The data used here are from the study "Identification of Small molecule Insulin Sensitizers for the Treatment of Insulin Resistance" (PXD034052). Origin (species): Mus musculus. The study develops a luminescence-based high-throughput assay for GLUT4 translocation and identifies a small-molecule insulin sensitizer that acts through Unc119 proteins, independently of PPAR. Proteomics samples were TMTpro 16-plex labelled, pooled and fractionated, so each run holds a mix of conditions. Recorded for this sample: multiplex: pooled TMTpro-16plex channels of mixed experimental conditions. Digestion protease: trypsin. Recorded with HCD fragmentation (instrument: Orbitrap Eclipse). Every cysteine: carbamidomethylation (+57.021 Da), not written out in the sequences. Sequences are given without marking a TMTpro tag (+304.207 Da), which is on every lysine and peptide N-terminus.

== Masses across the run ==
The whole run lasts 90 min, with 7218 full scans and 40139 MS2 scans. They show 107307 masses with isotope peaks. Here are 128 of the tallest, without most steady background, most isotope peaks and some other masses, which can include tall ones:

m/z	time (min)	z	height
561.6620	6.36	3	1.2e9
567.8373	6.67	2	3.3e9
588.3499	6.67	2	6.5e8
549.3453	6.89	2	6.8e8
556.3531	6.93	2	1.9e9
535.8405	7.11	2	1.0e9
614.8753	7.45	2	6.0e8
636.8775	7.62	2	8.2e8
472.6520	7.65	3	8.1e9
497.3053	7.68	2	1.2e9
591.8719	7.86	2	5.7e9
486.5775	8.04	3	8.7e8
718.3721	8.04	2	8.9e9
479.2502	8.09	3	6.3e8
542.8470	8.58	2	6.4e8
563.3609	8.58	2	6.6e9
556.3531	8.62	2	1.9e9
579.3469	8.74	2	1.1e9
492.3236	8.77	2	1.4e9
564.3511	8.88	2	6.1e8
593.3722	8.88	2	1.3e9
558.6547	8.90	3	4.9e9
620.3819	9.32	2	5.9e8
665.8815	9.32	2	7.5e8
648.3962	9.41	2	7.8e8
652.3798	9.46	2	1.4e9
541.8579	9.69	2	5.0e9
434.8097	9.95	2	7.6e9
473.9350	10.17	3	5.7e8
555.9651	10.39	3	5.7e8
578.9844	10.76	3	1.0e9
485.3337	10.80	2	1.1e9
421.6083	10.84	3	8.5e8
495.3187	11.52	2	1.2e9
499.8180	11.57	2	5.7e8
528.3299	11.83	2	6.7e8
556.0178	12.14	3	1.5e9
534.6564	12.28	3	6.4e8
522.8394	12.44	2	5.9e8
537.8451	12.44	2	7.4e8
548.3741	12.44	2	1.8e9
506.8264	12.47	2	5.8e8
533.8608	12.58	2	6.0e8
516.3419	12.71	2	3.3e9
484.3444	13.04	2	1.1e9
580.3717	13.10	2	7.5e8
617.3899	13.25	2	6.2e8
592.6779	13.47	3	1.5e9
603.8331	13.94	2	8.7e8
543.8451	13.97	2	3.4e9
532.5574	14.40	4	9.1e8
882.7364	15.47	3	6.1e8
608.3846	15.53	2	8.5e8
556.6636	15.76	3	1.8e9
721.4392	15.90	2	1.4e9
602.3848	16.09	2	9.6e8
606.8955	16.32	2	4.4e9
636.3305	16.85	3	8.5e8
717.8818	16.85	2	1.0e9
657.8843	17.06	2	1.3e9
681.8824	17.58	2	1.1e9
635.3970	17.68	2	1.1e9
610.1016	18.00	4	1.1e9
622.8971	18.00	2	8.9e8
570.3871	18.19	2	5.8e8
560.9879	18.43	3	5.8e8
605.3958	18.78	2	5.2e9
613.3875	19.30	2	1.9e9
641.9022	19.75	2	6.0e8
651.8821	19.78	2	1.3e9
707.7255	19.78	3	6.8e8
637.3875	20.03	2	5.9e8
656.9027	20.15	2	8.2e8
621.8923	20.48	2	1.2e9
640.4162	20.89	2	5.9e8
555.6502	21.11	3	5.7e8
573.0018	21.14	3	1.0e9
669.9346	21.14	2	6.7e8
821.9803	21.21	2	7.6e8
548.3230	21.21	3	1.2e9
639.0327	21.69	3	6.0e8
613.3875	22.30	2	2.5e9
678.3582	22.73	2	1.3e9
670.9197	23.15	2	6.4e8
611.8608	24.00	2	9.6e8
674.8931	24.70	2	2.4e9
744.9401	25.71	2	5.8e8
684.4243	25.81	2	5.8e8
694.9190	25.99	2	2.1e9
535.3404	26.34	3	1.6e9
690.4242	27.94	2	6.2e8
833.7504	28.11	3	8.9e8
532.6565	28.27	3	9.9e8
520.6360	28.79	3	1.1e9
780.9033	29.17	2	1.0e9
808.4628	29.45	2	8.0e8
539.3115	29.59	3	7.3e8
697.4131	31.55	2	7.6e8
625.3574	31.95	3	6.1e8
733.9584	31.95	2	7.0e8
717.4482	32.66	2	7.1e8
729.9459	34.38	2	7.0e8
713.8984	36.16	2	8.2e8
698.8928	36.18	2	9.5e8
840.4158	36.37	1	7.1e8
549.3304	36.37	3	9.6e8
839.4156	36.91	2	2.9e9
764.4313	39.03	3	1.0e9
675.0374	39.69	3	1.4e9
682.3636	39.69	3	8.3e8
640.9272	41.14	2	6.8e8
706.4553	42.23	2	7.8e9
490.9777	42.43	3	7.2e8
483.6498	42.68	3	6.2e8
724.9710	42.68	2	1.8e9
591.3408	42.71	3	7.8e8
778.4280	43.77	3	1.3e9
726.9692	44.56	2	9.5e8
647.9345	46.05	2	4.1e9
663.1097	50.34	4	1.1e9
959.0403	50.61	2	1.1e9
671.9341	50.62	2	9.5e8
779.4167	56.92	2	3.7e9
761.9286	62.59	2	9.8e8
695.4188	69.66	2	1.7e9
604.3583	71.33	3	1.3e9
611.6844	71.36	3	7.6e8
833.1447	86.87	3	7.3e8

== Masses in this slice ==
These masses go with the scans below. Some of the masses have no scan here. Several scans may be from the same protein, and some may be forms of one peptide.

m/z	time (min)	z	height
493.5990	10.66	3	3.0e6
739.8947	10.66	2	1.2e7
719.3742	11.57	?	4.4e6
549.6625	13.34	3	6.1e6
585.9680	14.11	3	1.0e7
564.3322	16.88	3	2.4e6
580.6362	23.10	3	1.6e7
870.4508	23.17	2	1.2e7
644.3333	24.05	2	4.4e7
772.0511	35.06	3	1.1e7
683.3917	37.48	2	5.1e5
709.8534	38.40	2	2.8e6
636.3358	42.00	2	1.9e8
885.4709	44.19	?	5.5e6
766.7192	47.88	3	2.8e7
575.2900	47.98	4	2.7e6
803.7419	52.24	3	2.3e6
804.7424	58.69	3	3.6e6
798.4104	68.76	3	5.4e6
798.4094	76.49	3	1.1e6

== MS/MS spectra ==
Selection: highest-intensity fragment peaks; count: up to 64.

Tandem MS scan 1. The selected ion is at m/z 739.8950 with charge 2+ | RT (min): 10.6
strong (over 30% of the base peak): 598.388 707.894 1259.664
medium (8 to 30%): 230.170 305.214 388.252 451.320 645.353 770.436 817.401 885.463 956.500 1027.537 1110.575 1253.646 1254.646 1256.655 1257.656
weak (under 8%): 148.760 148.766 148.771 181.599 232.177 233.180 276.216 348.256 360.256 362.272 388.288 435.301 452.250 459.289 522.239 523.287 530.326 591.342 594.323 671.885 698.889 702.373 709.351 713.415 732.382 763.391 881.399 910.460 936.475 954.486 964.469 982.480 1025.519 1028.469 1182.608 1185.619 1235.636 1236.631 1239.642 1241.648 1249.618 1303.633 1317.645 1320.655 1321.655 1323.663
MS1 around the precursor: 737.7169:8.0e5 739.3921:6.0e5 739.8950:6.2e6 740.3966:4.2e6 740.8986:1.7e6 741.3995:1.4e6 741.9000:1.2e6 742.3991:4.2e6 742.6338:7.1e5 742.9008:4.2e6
Match: M(ox)AADGDFK (0.99)
Source protein: Galectin-1 (Lgals1, P16045)
Annotation: 451.32 -> y1; 598.39 -> y2; 713.42 -> y3; 770.44 -> y4; 885.46 -> y5; 956.50 -> y6; 1027.54 -> y7; 452.25 -> b1; 523.29 -> b2; 594.32 -> b3; 709.35 -> b4; 881.40 -> b6; 1028.47 -> b7; 459.29 -> b2-CH4SO; 530.33 -> b3-CH4SO; 645.35 -> b4-CH4SO; 702.37 -> b5-CH4SO; 817.40 -> b6-CH4SO; 964.47 -> b7-CH4SO; 707.89 -> precursor-CH4SO²⁺; 305.21 -> cleaved tag

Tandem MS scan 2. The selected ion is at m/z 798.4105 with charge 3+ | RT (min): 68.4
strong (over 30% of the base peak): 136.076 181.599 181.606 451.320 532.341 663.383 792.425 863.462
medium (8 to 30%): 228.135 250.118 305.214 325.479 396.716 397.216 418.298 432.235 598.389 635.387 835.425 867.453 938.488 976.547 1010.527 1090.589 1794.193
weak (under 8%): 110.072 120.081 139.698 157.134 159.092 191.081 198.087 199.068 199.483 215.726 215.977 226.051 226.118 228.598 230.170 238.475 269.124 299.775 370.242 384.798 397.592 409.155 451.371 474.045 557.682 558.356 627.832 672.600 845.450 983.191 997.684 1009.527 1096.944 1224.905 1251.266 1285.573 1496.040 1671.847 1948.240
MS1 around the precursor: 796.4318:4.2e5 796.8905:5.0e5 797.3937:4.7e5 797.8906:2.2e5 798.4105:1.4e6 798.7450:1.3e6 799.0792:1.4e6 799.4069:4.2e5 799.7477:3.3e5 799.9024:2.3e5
Match: LNMEAINYMAAD(-h2o)GDFK (0.50); or LNMEAINYMAADGD(-h2o)FK (0.35)
Source protein: Galectin-1 (Lgals1, P16045)
Annotation for the first candidate: 451.32 -> y1; 598.39 -> y2; 867.45 -> y5; 938.49 -> y6; 1009.53 -> y7; 418.30 -> b1; 532.34 -> b2; 663.38 -> b3; 792.43 -> b4; 863.46 -> b5; 976.55 -> b6; 1090.59 -> b7; 845.45 -> b5-H2O; 635.39 -> a3; 228.14 -> int. IN; 409.16 -> int. NYM; 120.08 -> F immonium; 136.08 -> Y immonium; 305.21 -> cleaved tag

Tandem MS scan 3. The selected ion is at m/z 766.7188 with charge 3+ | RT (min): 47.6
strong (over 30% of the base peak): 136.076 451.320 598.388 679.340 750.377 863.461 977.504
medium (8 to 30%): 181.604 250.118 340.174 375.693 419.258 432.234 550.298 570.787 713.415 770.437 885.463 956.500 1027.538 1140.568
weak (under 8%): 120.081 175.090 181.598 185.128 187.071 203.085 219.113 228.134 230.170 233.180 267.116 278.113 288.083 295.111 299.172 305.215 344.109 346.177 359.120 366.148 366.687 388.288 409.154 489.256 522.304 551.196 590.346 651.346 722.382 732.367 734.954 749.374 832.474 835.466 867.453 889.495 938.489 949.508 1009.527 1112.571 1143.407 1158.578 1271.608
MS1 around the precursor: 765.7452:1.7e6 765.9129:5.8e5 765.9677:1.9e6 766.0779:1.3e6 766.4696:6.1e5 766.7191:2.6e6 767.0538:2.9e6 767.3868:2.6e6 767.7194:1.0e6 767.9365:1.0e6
Compared with scan 1, this peptide measures about 819.36 Da heavier. Recurring here: that scan's y1, y2, y3, y4, y5, y6 and y7. Shifted by that mass: that scan's b1 to 1271.61 (b8 here).
Match: NMEAINYMAADGDFK (0.99)
Source protein: Galectin-1 (Lgals1, P16045)
Annotation: 451.32 -> y1; 598.39 -> y2; 713.42 -> y3; 770.44 -> y4; 885.46 -> y5; 956.50 -> y6; 1027.54 -> y7; 1158.58 -> y8; 419.26 -> b1; 550.30 -> b2; 679.34 -> b3; 750.38 -> b4; 863.46 -> b5; 977.50 -> b6; 1140.57 -> b7; 1271.61 -> b8; 867.45 -> y5-H2O; 938.49 -> y6-H2O; 1009.53 -> y7-H2O; 570.79 -> y8-H2O²⁺; 732.37 -> b4-H2O; 522.30 -> a2; 651.35 -> a3; 722.38 -> a4; 835.47 -> a5; 949.51 -> a6; 1112.57 -> a7; 175.09 -> int. MA-CO; 185.13 -> int. AI; 187.07 -> int. AD; 203.09 -> int. MA; 228.13 -> int. IN; 250.12 -> int. NY-CO; 267.12 -> int. YM-CO; 278.11 -> int. NY; 288.08 -> int. DGD; 295.11 -> int. YM; 299.17 -> int. AIN; 359.12 -> int. ADGD; 366.15 -> int. YMA; 409.15 -> int. NYM; 120.08 -> F immonium; 136.08 -> Y immonium; 305.22 -> cleaved tag

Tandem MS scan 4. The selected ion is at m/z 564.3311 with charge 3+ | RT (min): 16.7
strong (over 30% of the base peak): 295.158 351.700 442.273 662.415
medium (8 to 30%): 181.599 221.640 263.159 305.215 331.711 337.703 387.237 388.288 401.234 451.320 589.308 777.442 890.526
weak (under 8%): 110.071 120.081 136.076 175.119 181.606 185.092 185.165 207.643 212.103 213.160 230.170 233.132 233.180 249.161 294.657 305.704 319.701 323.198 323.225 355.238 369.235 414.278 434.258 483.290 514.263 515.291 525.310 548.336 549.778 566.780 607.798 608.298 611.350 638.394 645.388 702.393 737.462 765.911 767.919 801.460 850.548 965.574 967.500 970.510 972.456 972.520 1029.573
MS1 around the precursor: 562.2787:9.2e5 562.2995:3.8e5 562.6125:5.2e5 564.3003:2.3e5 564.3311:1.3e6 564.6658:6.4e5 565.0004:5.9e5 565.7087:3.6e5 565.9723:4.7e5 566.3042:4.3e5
Match: HM(ox)LVLDPNK (0.99)
Source protein: Serine/threonine-protein kinase SIK3 (Sik3, Q6P4S6)
Annotation: 451.32 -> y1; 662.42 -> y3; 331.71 -> y3²⁺; 777.44 -> y4; 890.53 -> y5; 442.27 -> b1; 221.64 -> b1²⁺; 589.31 -> b2; 295.16 -> b2²⁺; 702.39 -> b3; 351.70 -> b3²⁺; 801.46 -> b4; 401.23 -> b4²⁺; 1029.57 -> b6; 515.29 -> b6²⁺; 548.34 -> y2-NH3; 645.39 -> y3-NH3; 323.20 -> y3-NH3²⁺; 525.31 -> b2-CH4SO; 638.39 -> b3-CH4SO; 737.46 -> b4-CH4SO; 850.55 -> b5-CH4SO; 965.57 -> b6-CH4SO; 414.28 -> a1; 185.17 -> int. LV-CO; 212.10 -> int. PN; 213.16 -> int. LV; 110.07 -> H immonium; 305.22 -> cleaved tag

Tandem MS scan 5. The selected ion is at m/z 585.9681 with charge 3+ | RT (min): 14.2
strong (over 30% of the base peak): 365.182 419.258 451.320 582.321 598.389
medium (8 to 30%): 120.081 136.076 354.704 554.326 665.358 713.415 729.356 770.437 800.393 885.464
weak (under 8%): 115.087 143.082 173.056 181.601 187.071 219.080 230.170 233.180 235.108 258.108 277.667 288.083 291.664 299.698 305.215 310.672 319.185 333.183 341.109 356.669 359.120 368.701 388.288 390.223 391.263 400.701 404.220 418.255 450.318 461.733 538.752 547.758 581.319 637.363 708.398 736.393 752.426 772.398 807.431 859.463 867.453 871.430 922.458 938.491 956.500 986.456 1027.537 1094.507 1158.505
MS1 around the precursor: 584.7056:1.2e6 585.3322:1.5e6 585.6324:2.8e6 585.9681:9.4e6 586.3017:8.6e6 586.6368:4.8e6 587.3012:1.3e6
Relative to scan 1, the neutral mass is about 277.11 Da heavier. The peaks in common include scan 1's y1, y2, y3, y4, y5, y6 and y7. Moved by the same mass: that scan's b1 to 729.36 (b3 here), b2 to 800.39 (b4 here), b3 to 871.43 (b5 here), b4 to 986.46 (b6 here), b6 to 1158.51 (b8 here).
Match: NYM(ox)AADGDFK (0.99)
Source protein: Galectin-1 (Lgals1, P16045)
Annotation: 451.32 -> y1; 598.39 -> y2; 299.70 -> y2²⁺; 713.42 -> y3; 770.44 -> y4; 885.46 -> y5; 956.50 -> y6; 1027.54 -> y7; 419.26 -> b1; 582.32 -> b2; 729.36 -> b3; 800.39 -> b4; 871.43 -> b5; 986.46 -> b6; 1158.51 -> b8; 752.43 -> y4-H2O; 867.45 -> y5-H2O; 938.49 -> y6-H2O; 665.36 -> b3-CH4SO; 736.39 -> b4-CH4SO; 807.43 -> b5-CH4SO; 922.46 -> b6-CH4SO; 1094.51 -> b8-CH4SO; 391.26 -> a1; 554.33 -> a2; 772.40 -> a4; 115.09 -> int. AA-CO; 143.08 -> int. AA; 173.06 -> int. DG; 187.07 -> int. AD; 219.08 -> int. M(ox)A; 258.11 -> int. AAD; 288.08 -> int. DGD; 359.12 -> int. ADGD; 120.08 -> F immonium; 136.08 -> Y immonium; 305.22 -> cleaved tag

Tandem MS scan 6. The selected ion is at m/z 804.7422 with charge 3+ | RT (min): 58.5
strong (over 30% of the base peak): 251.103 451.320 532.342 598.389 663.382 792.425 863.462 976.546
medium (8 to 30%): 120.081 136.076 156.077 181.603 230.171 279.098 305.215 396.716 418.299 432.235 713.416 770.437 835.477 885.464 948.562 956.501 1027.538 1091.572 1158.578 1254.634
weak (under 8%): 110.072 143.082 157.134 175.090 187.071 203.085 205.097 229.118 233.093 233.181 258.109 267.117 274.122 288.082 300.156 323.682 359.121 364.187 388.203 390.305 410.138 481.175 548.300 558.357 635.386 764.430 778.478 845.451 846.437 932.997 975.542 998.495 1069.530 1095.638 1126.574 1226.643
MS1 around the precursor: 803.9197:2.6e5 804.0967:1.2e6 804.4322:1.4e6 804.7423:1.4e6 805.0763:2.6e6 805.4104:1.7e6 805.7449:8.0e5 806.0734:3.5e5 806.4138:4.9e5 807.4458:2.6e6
Against scan 3, this peptide measures about 114.07 Da heavier. Shared peaks include that scan's y1, y2, y3, y4, y5, y6, y7 and y8. Moved by the same mass: that scan's b6 to 1091.57 (b7 here), b7 to 1254.63 (b8 here).
Match: LNMEAIN(deam)YMAADGDFK (0.99)
Source protein: Galectin-1 (Lgals1, P16045)
Annotation: 451.32 -> y1; 598.39 -> y2; 713.42 -> y3; 770.44 -> y4; 885.46 -> y5; 956.50 -> y6; 1027.54 -> y7; 1158.58 -> y8; 418.30 -> b1; 532.34 -> b2; 663.38 -> b3; 792.43 -> b4; 863.46 -> b5; 976.55 -> b6; 1091.57 -> b7; 1254.63 -> b8; 845.45 -> b5-H2O; 846.44 -> b5-NH3; 390.31 -> a1; 635.39 -> a3; 764.43 -> a4; 1226.64 -> a8; 143.08 -> int. AA; 175.09 -> int. MA-CO; 187.07 -> int. AD; 203.09 -> int. MA; 229.12 -> int. IN(deam); 251.10 -> int. N(deam)Y-CO; 258.11 -> int. AAD; 274.12 -> int. MAA; 279.10 -> int. N(deam)Y; 288.08 -> int. DGD; 300.16 -> int. AIN(deam); 359.12 -> int. ADGD; 410.14 -> int. N(deam)YM; 481.18 -> int. N(deam)YMA; 120.08 -> F immonium; 136.08 -> Y immonium; 305.22 -> cleaved tag

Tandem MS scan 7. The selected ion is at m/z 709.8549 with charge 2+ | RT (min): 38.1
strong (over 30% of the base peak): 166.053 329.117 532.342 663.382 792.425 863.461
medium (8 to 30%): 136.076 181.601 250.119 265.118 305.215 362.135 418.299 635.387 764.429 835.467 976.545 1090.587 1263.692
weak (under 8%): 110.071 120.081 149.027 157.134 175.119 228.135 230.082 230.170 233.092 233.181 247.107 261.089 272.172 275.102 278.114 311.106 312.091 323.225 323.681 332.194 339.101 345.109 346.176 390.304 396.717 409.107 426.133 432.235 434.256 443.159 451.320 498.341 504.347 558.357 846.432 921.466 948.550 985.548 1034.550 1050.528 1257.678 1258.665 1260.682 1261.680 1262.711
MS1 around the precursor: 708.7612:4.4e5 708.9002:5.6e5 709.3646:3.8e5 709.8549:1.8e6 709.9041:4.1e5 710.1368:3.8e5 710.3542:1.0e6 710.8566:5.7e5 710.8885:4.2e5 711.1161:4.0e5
Compared with scan 6, the neutral mass is about 993.51 Da lighter. Shared peaks include that scan's b1, b2, b3, b4, b5 and b6.
Match: LNMEAINYM(ox) (0.99)
Source protein: Galectin-1 (Lgals1, P16045)
Annotation: 166.05 -> y1; 329.12 -> y2; 443.16 -> y3; 418.30 -> b1; 532.34 -> b2; 663.38 -> b3; 792.43 -> b4; 863.46 -> b5; 976.55 -> b6; 1090.59 -> b7; 265.12 -> y2-CH4SO; 311.11 -> y2-H2O; 426.13 -> y3-NH3; 846.43 -> b5-NH3; 390.30 -> a1; 504.35 -> a2; 635.39 -> a3; 764.43 -> a4; 835.47 -> a5; 948.55 -> a6; 228.14 -> int. IN; 250.12 -> int. NY-CO; 261.09 -> int. ME; 278.11 -> int. NY; 136.08 -> Y immonium; 305.22 -> cleaved tag

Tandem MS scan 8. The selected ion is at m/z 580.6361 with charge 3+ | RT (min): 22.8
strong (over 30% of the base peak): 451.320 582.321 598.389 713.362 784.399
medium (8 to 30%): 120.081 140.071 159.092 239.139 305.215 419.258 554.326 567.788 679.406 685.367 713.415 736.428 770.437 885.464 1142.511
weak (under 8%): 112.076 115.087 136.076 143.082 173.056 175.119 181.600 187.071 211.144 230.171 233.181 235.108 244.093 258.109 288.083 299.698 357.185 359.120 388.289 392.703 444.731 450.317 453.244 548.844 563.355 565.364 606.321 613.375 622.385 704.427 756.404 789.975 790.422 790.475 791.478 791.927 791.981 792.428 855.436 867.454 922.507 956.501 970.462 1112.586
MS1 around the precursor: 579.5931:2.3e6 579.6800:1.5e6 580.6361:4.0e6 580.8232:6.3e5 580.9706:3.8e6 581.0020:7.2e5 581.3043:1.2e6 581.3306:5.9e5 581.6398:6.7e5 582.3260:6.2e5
Against scan 5, this peptide measures about 16.00 Da lighter. The peaks in common include that scan's b2, y1, y2, y2²⁺, y3, y4, y5 and y6. Shifted by that mass: that scan's b3 to 713.36, b4 to 784.40, b5 to 855.44, b6 to 970.46, b8 to 1142.51.
Match: NYMAADGDFK (0.99)
Source protein: Galectin-1 (Lgals1, P16045)
Annotation: 451.32 -> y1; 598.39 -> y2; 299.70 -> y2²⁺; 713.42 -> y3; 770.44 -> y4; 885.46 -> y5; 956.50 -> y6; 419.26 -> b1; 582.32 -> b2; 713.36 -> b3; 784.40 -> b4; 855.44 -> b5; 970.46 -> b6; 1142.51 -> b8; 867.45 -> y5-H2O; 554.33 -> a2; 685.37 -> a3; 756.40 -> a4; 115.09 -> int. AA-CO; 143.08 -> int. AA; 173.06 -> int. DG; 187.07 -> int. AD; 244.09 -> int. ADG; 258.11 -> int. AAD; 288.08 -> int. DGD; 359.12 -> int. ADGD; 120.08 -> F immonium; 136.08 -> Y immonium; 305.22 -> cleaved tag

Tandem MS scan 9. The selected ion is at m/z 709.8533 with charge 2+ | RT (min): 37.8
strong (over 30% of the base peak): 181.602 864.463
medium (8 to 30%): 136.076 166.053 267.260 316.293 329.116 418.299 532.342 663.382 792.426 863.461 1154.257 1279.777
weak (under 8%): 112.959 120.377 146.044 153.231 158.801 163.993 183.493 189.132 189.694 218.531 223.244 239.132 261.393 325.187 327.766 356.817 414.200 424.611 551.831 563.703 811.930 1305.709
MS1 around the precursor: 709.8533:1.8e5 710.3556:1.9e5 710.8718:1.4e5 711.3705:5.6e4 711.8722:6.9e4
Same precursor as scan 7 and at about the same time. Shared peaks include that scan's b1, b2, b3, b4, b5, y1 and y2.
Match: LNMEAINYM(ox) (0.99)
Source protein: Galectin-1 (Lgals1, P16045)
Annotation: 166.05 -> y1; 329.12 -> y2; 418.30 -> b1; 532.34 -> b2; 663.38 -> b3; 792.43 -> b4; 863.46 -> b5; 136.08 -> Y immonium

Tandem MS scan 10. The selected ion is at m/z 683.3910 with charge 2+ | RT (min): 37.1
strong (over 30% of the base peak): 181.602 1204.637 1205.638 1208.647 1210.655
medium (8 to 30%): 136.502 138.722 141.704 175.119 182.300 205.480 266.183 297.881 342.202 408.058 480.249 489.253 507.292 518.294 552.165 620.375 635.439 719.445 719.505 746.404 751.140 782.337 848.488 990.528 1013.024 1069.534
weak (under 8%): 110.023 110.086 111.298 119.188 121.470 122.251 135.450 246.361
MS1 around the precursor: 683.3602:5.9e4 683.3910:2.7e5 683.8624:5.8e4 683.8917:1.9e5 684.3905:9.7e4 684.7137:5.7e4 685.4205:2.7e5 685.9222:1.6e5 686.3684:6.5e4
Match: AMLVEITER (0.99)
Source protein: tRNA N6-adenosine threonylcarbamoyltransferase (Osgep, Q8BWU5)
Annotation: 175.12 -> y1; 518.29 -> y4; 746.40 -> y6; 990.53 -> y8; 507.29 -> b2; 620.38 -> b3; 719.45 -> b4; 848.49 -> b5; 342.20 -> int. LVE

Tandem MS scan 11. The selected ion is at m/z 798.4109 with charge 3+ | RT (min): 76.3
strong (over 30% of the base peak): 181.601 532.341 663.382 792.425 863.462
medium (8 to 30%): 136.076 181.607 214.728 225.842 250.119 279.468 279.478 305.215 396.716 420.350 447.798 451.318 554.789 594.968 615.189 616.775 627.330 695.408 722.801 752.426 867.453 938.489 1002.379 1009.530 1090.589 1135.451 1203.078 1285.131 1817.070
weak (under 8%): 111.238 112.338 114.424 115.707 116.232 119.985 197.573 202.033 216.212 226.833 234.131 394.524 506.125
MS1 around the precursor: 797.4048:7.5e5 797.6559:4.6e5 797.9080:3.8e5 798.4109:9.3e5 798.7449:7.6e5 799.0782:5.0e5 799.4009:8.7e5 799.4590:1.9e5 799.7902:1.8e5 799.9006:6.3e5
Relative to scan 6, this peptide measures about 18.99 Da lighter. Recurring here: scan 6's b2, b3, b4, b5 and y1.
Match: LNMEAINYMAADGD(-h2o)FK (0.85); or something unlisted (0.15)
Source protein: Galectin-1 (Lgals1, P16045)
Annotation: 451.32 -> y1; 695.41 -> y3; 752.43 -> y4; 867.45 -> y5; 938.49 -> y6; 1009.53 -> y7; 532.34 -> b2; 663.38 -> b3; 792.43 -> b4; 863.46 -> b5; 1090.59 -> b7; 136.08 -> Y immonium; 305.22 -> cleaved tag

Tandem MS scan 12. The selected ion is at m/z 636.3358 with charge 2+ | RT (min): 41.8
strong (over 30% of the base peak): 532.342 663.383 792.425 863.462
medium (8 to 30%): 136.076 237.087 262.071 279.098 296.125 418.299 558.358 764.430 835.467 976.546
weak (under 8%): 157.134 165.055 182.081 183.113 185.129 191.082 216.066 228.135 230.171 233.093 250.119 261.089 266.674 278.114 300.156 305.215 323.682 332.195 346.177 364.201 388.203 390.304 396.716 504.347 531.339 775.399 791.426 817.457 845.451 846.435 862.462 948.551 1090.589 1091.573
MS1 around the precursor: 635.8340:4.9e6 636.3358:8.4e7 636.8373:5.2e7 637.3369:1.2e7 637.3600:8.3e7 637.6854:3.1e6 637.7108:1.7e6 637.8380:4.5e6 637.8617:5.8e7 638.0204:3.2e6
Relative to scan 9, the neutral mass is about 147.04 Da lighter. The peaks in common include scan 9's b1, b2, b3, b4 and b5. Shifted by that mass: that scan's y2 to 182.08 (y1 here).
Match: LNMEAINY (0.99)
Source protein: Galectin-1 (Lgals1, P16045)
Annotation: 182.08 -> y1; 296.13 -> y2; 418.30 -> b1; 532.34 -> b2; 663.38 -> b3; 792.43 -> b4; 863.46 -> b5; 976.55 -> b6; 1090.59 -> b7; 278.11 -> y2-H2O; 279.10 -> y2-NH3; 775.40 -> b4-NH3; 845.45 -> b5-H2O; 846.44 -> b5-NH3; 390.30 -> a1; 504.35 -> a2; 764.43 -> a4; 835.47 -> a5; 948.55 -> a6; 157.13 -> int. AI-CO; 185.13 -> int. AI; 228.14 -> int. IN; 261.09 -> int. ME; 136.08 -> Y immonium; 305.22 -> cleaved tag

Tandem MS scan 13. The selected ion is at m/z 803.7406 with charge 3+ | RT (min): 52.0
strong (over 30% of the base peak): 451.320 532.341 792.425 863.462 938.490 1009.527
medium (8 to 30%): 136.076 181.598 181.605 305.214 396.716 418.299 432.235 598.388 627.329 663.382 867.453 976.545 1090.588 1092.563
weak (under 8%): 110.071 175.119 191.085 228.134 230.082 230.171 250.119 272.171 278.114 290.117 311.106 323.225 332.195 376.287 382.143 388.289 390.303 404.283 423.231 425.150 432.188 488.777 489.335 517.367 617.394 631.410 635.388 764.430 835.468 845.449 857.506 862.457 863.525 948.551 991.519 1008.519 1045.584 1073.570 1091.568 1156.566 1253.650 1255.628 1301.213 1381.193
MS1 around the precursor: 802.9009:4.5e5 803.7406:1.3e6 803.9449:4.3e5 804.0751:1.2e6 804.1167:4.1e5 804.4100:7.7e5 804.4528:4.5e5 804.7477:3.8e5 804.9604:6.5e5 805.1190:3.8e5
Compared with scan 11, this peptide measures about 15.99 Da heavier. Recurring here: that scan's b3, b4, b5, b7, y1, y5, y6 and y7.
Match: LNMEAINYM(ox)AAD(-h2o)GDFK (0.50); or LNMEAINYM(ox)AADGD(-h2o)FK (0.35)
Source protein: Galectin-1 (Lgals1, P16045)
Annotation for the first candidate: 451.32 -> y1; 598.39 -> y2; 867.45 -> y5; 938.49 -> y6; 1009.53 -> y7; 1156.57 -> y8; 418.30 -> b1; 532.34 -> b2; 663.38 -> b3; 792.43 -> b4; 863.46 -> b5; 976.55 -> b6; 1090.59 -> b7; 1253.65 -> b8; 991.52 -> y7-H2O; 1092.56 -> y8-CH4SO; 1255.63 -> y9-CH4SO; 845.45 -> b5-H2O; 1073.57 -> b7-NH3; 390.30 -> a1; 635.39 -> a3; 764.43 -> a4; 835.47 -> a5; 948.55 -> a6; 228.13 -> int. IN; 250.12 -> int. NY-CO; 278.11 -> int. NY; 290.12 -> int. M(ox)AA; 311.11 -> int. YM(ox); 382.14 -> int. YM(ox)A; 425.15 -> int. NYM(ox); 136.08 -> Y immonium; 305.21 -> cleaved tag

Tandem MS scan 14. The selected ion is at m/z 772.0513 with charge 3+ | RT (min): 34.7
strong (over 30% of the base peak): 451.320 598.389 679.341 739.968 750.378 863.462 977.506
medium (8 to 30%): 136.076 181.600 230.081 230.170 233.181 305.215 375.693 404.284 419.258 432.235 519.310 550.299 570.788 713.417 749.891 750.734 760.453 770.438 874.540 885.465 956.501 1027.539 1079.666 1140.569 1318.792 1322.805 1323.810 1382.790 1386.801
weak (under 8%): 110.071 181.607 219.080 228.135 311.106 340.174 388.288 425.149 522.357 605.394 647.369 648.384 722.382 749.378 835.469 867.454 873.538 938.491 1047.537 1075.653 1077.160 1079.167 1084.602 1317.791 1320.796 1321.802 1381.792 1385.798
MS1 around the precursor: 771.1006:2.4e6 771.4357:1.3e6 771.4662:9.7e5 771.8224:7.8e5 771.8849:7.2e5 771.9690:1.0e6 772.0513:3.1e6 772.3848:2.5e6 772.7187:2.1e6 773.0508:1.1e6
Against scan 3, this peptide measures about 16.00 Da heavier. Shared peaks include scan 3's b7, y1, y2, y3, y4, y5, y6 and y7.
Match: NMEAINYM(ox)AADGDFK (0.99)
Source protein: Galectin-1 (Lgals1, P16045)
Annotation: 451.32 -> y1; 598.39 -> y2; 713.42 -> y3; 770.44 -> y4; 885.47 -> y5; 956.50 -> y6; 1027.54 -> y7; 419.26 -> b1; 550.30 -> b2; 679.34 -> b3; 750.38 -> b4; 863.46 -> b5; 977.51 -> b6; 1140.57 -> b7; 867.45 -> y5-H2O; 938.49 -> y6-H2O; 722.38 -> a4; 835.47 -> a5; 219.08 -> int. M(ox)A; 228.14 -> int. IN; 311.11 -> int. YM(ox); 425.15 -> int. NYM(ox); 136.08 -> Y immonium; 305.22 -> cleaved tag

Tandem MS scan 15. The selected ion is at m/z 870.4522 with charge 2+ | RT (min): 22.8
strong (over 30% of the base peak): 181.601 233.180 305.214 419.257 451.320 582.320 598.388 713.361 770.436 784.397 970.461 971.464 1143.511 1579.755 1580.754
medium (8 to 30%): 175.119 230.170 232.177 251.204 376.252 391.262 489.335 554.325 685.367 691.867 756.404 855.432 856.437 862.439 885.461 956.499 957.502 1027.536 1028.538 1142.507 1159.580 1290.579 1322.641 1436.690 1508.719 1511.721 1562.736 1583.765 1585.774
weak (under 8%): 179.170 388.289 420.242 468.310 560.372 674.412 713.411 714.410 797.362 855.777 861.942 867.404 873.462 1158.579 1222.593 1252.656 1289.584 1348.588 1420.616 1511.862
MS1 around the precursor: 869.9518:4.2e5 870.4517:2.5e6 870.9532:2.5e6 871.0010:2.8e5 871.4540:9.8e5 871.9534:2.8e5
Same neutral mass as scan 8, in a different charge state and at about the same time. The peaks in common include that scan's b6, b8, y1, y2, y3, y4, y5 and y6.
Match: NYMAADGDFK (0.99)
Source protein: Galectin-1 (Lgals1, P16045)
Annotation: 451.32 -> y1; 598.39 -> y2; 713.41 -> y3; 770.44 -> y4; 885.46 -> y5; 956.50 -> y6; 1027.54 -> y7; 1158.58 -> y8; 419.26 -> b1; 582.32 -> b2; 713.36 -> b3; 784.40 -> b4; 855.43 -> b5; 970.46 -> b6; 1142.51 -> b8; 1289.58 -> b9; 391.26 -> a1; 554.33 -> a2; 685.37 -> a3; 756.40 -> a4; 861.94 -> precursor-NH3²⁺; 305.21 -> cleaved tag; 856.44 -> b5 13C; 862.44 -> precursor-NH3²⁺ 13C; 971.46 -> b6 13C

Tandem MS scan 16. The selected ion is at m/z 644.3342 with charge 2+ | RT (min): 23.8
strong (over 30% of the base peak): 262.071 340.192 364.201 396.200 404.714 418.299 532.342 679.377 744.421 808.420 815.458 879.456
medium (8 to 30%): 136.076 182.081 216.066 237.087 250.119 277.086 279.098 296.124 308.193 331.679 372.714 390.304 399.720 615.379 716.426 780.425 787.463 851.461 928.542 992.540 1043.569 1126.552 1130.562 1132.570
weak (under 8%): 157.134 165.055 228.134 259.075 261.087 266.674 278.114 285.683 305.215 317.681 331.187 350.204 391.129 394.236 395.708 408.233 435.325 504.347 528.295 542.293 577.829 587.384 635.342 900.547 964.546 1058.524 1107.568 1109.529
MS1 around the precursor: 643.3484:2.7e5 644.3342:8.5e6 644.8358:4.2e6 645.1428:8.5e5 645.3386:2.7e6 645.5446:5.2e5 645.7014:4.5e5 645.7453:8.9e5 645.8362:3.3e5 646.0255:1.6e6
Relative to scan 12, this peptide measures about 16.00 Da heavier. Recurring here: scan 12's b1, b2, y1 and y2. Shifted by that mass: that scan's b3 to 679.38, b4 to 808.42, b5 to 879.46, b6 to 992.54.
Match: LNM(ox)EAINY (0.99)
Source protein: Galectin-1 (Lgals1, P16045)
Annotation: 182.08 -> y1; 296.12 -> y2; 418.30 -> b1; 532.34 -> b2; 679.38 -> b3; 808.42 -> b4; 879.46 -> b5; 992.54 -> b6; 278.11 -> y2-H2O; 279.10 -> y2-NH3; 615.38 -> b3-CH4SO; 744.42 -> b4-CH4SO; 815.46 -> b5-CH4SO; 928.54 -> b6-CH4SO; 390.30 -> a1; 504.35 -> a2; 780.43 -> a4; 851.46 -> a5; 964.55 -> a6; 391.13 -> int. NM(ox)E; 136.08 -> Y immonium; 305.22 -> cleaved tag

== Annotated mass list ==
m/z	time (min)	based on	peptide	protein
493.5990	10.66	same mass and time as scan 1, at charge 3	M(ox)AADGDFK	Lgals1
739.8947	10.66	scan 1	M(ox)AADGDFK	Lgals1
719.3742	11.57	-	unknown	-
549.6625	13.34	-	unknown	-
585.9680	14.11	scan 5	NYM(ox)AADGDFK	Lgals1
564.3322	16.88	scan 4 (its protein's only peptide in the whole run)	HM(ox)LVLDPNK	Sik3 (rests on one peptide)
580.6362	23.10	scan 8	NYMAADGDFK	Lgals1
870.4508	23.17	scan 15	NYMAADGDFK	Lgals1
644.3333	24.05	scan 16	LNM(ox)EAINY	Lgals1
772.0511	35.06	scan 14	NMEAINYM(ox)AADGDFK	Lgals1
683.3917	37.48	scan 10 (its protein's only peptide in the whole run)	AMLVEITER	Osgep (rests on one peptide)
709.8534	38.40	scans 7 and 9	LNMEAINYM(ox)	Lgals1
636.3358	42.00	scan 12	LNMEAINY	Lgals1
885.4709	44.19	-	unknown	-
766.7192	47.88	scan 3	NMEAINYMAADGDFK	Lgals1
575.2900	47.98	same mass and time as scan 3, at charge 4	NMEAINYMAADGDFK	Lgals1
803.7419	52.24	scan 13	LNMEAINYM(ox)AAD(-h2o)GDFK (site uncertain)	Lgals1
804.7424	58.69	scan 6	LNMEAIN(deam)YMAADGDFK	Lgals1
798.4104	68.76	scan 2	LNMEAINYMAAD(-h2o)GDFK (site uncertain)	Lgals1
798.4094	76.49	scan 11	LNMEAINYMAADGD(-h2o)FK	Lgals1

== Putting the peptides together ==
- Scans 1, 2, 3, 5, 6, 7, 8, 9, 11, 12, 13, 14, 15 and 16: 6 peptides of Galectin-1 (Lgals1, P16045). These scans cover residues 113-128 of its 135 residues.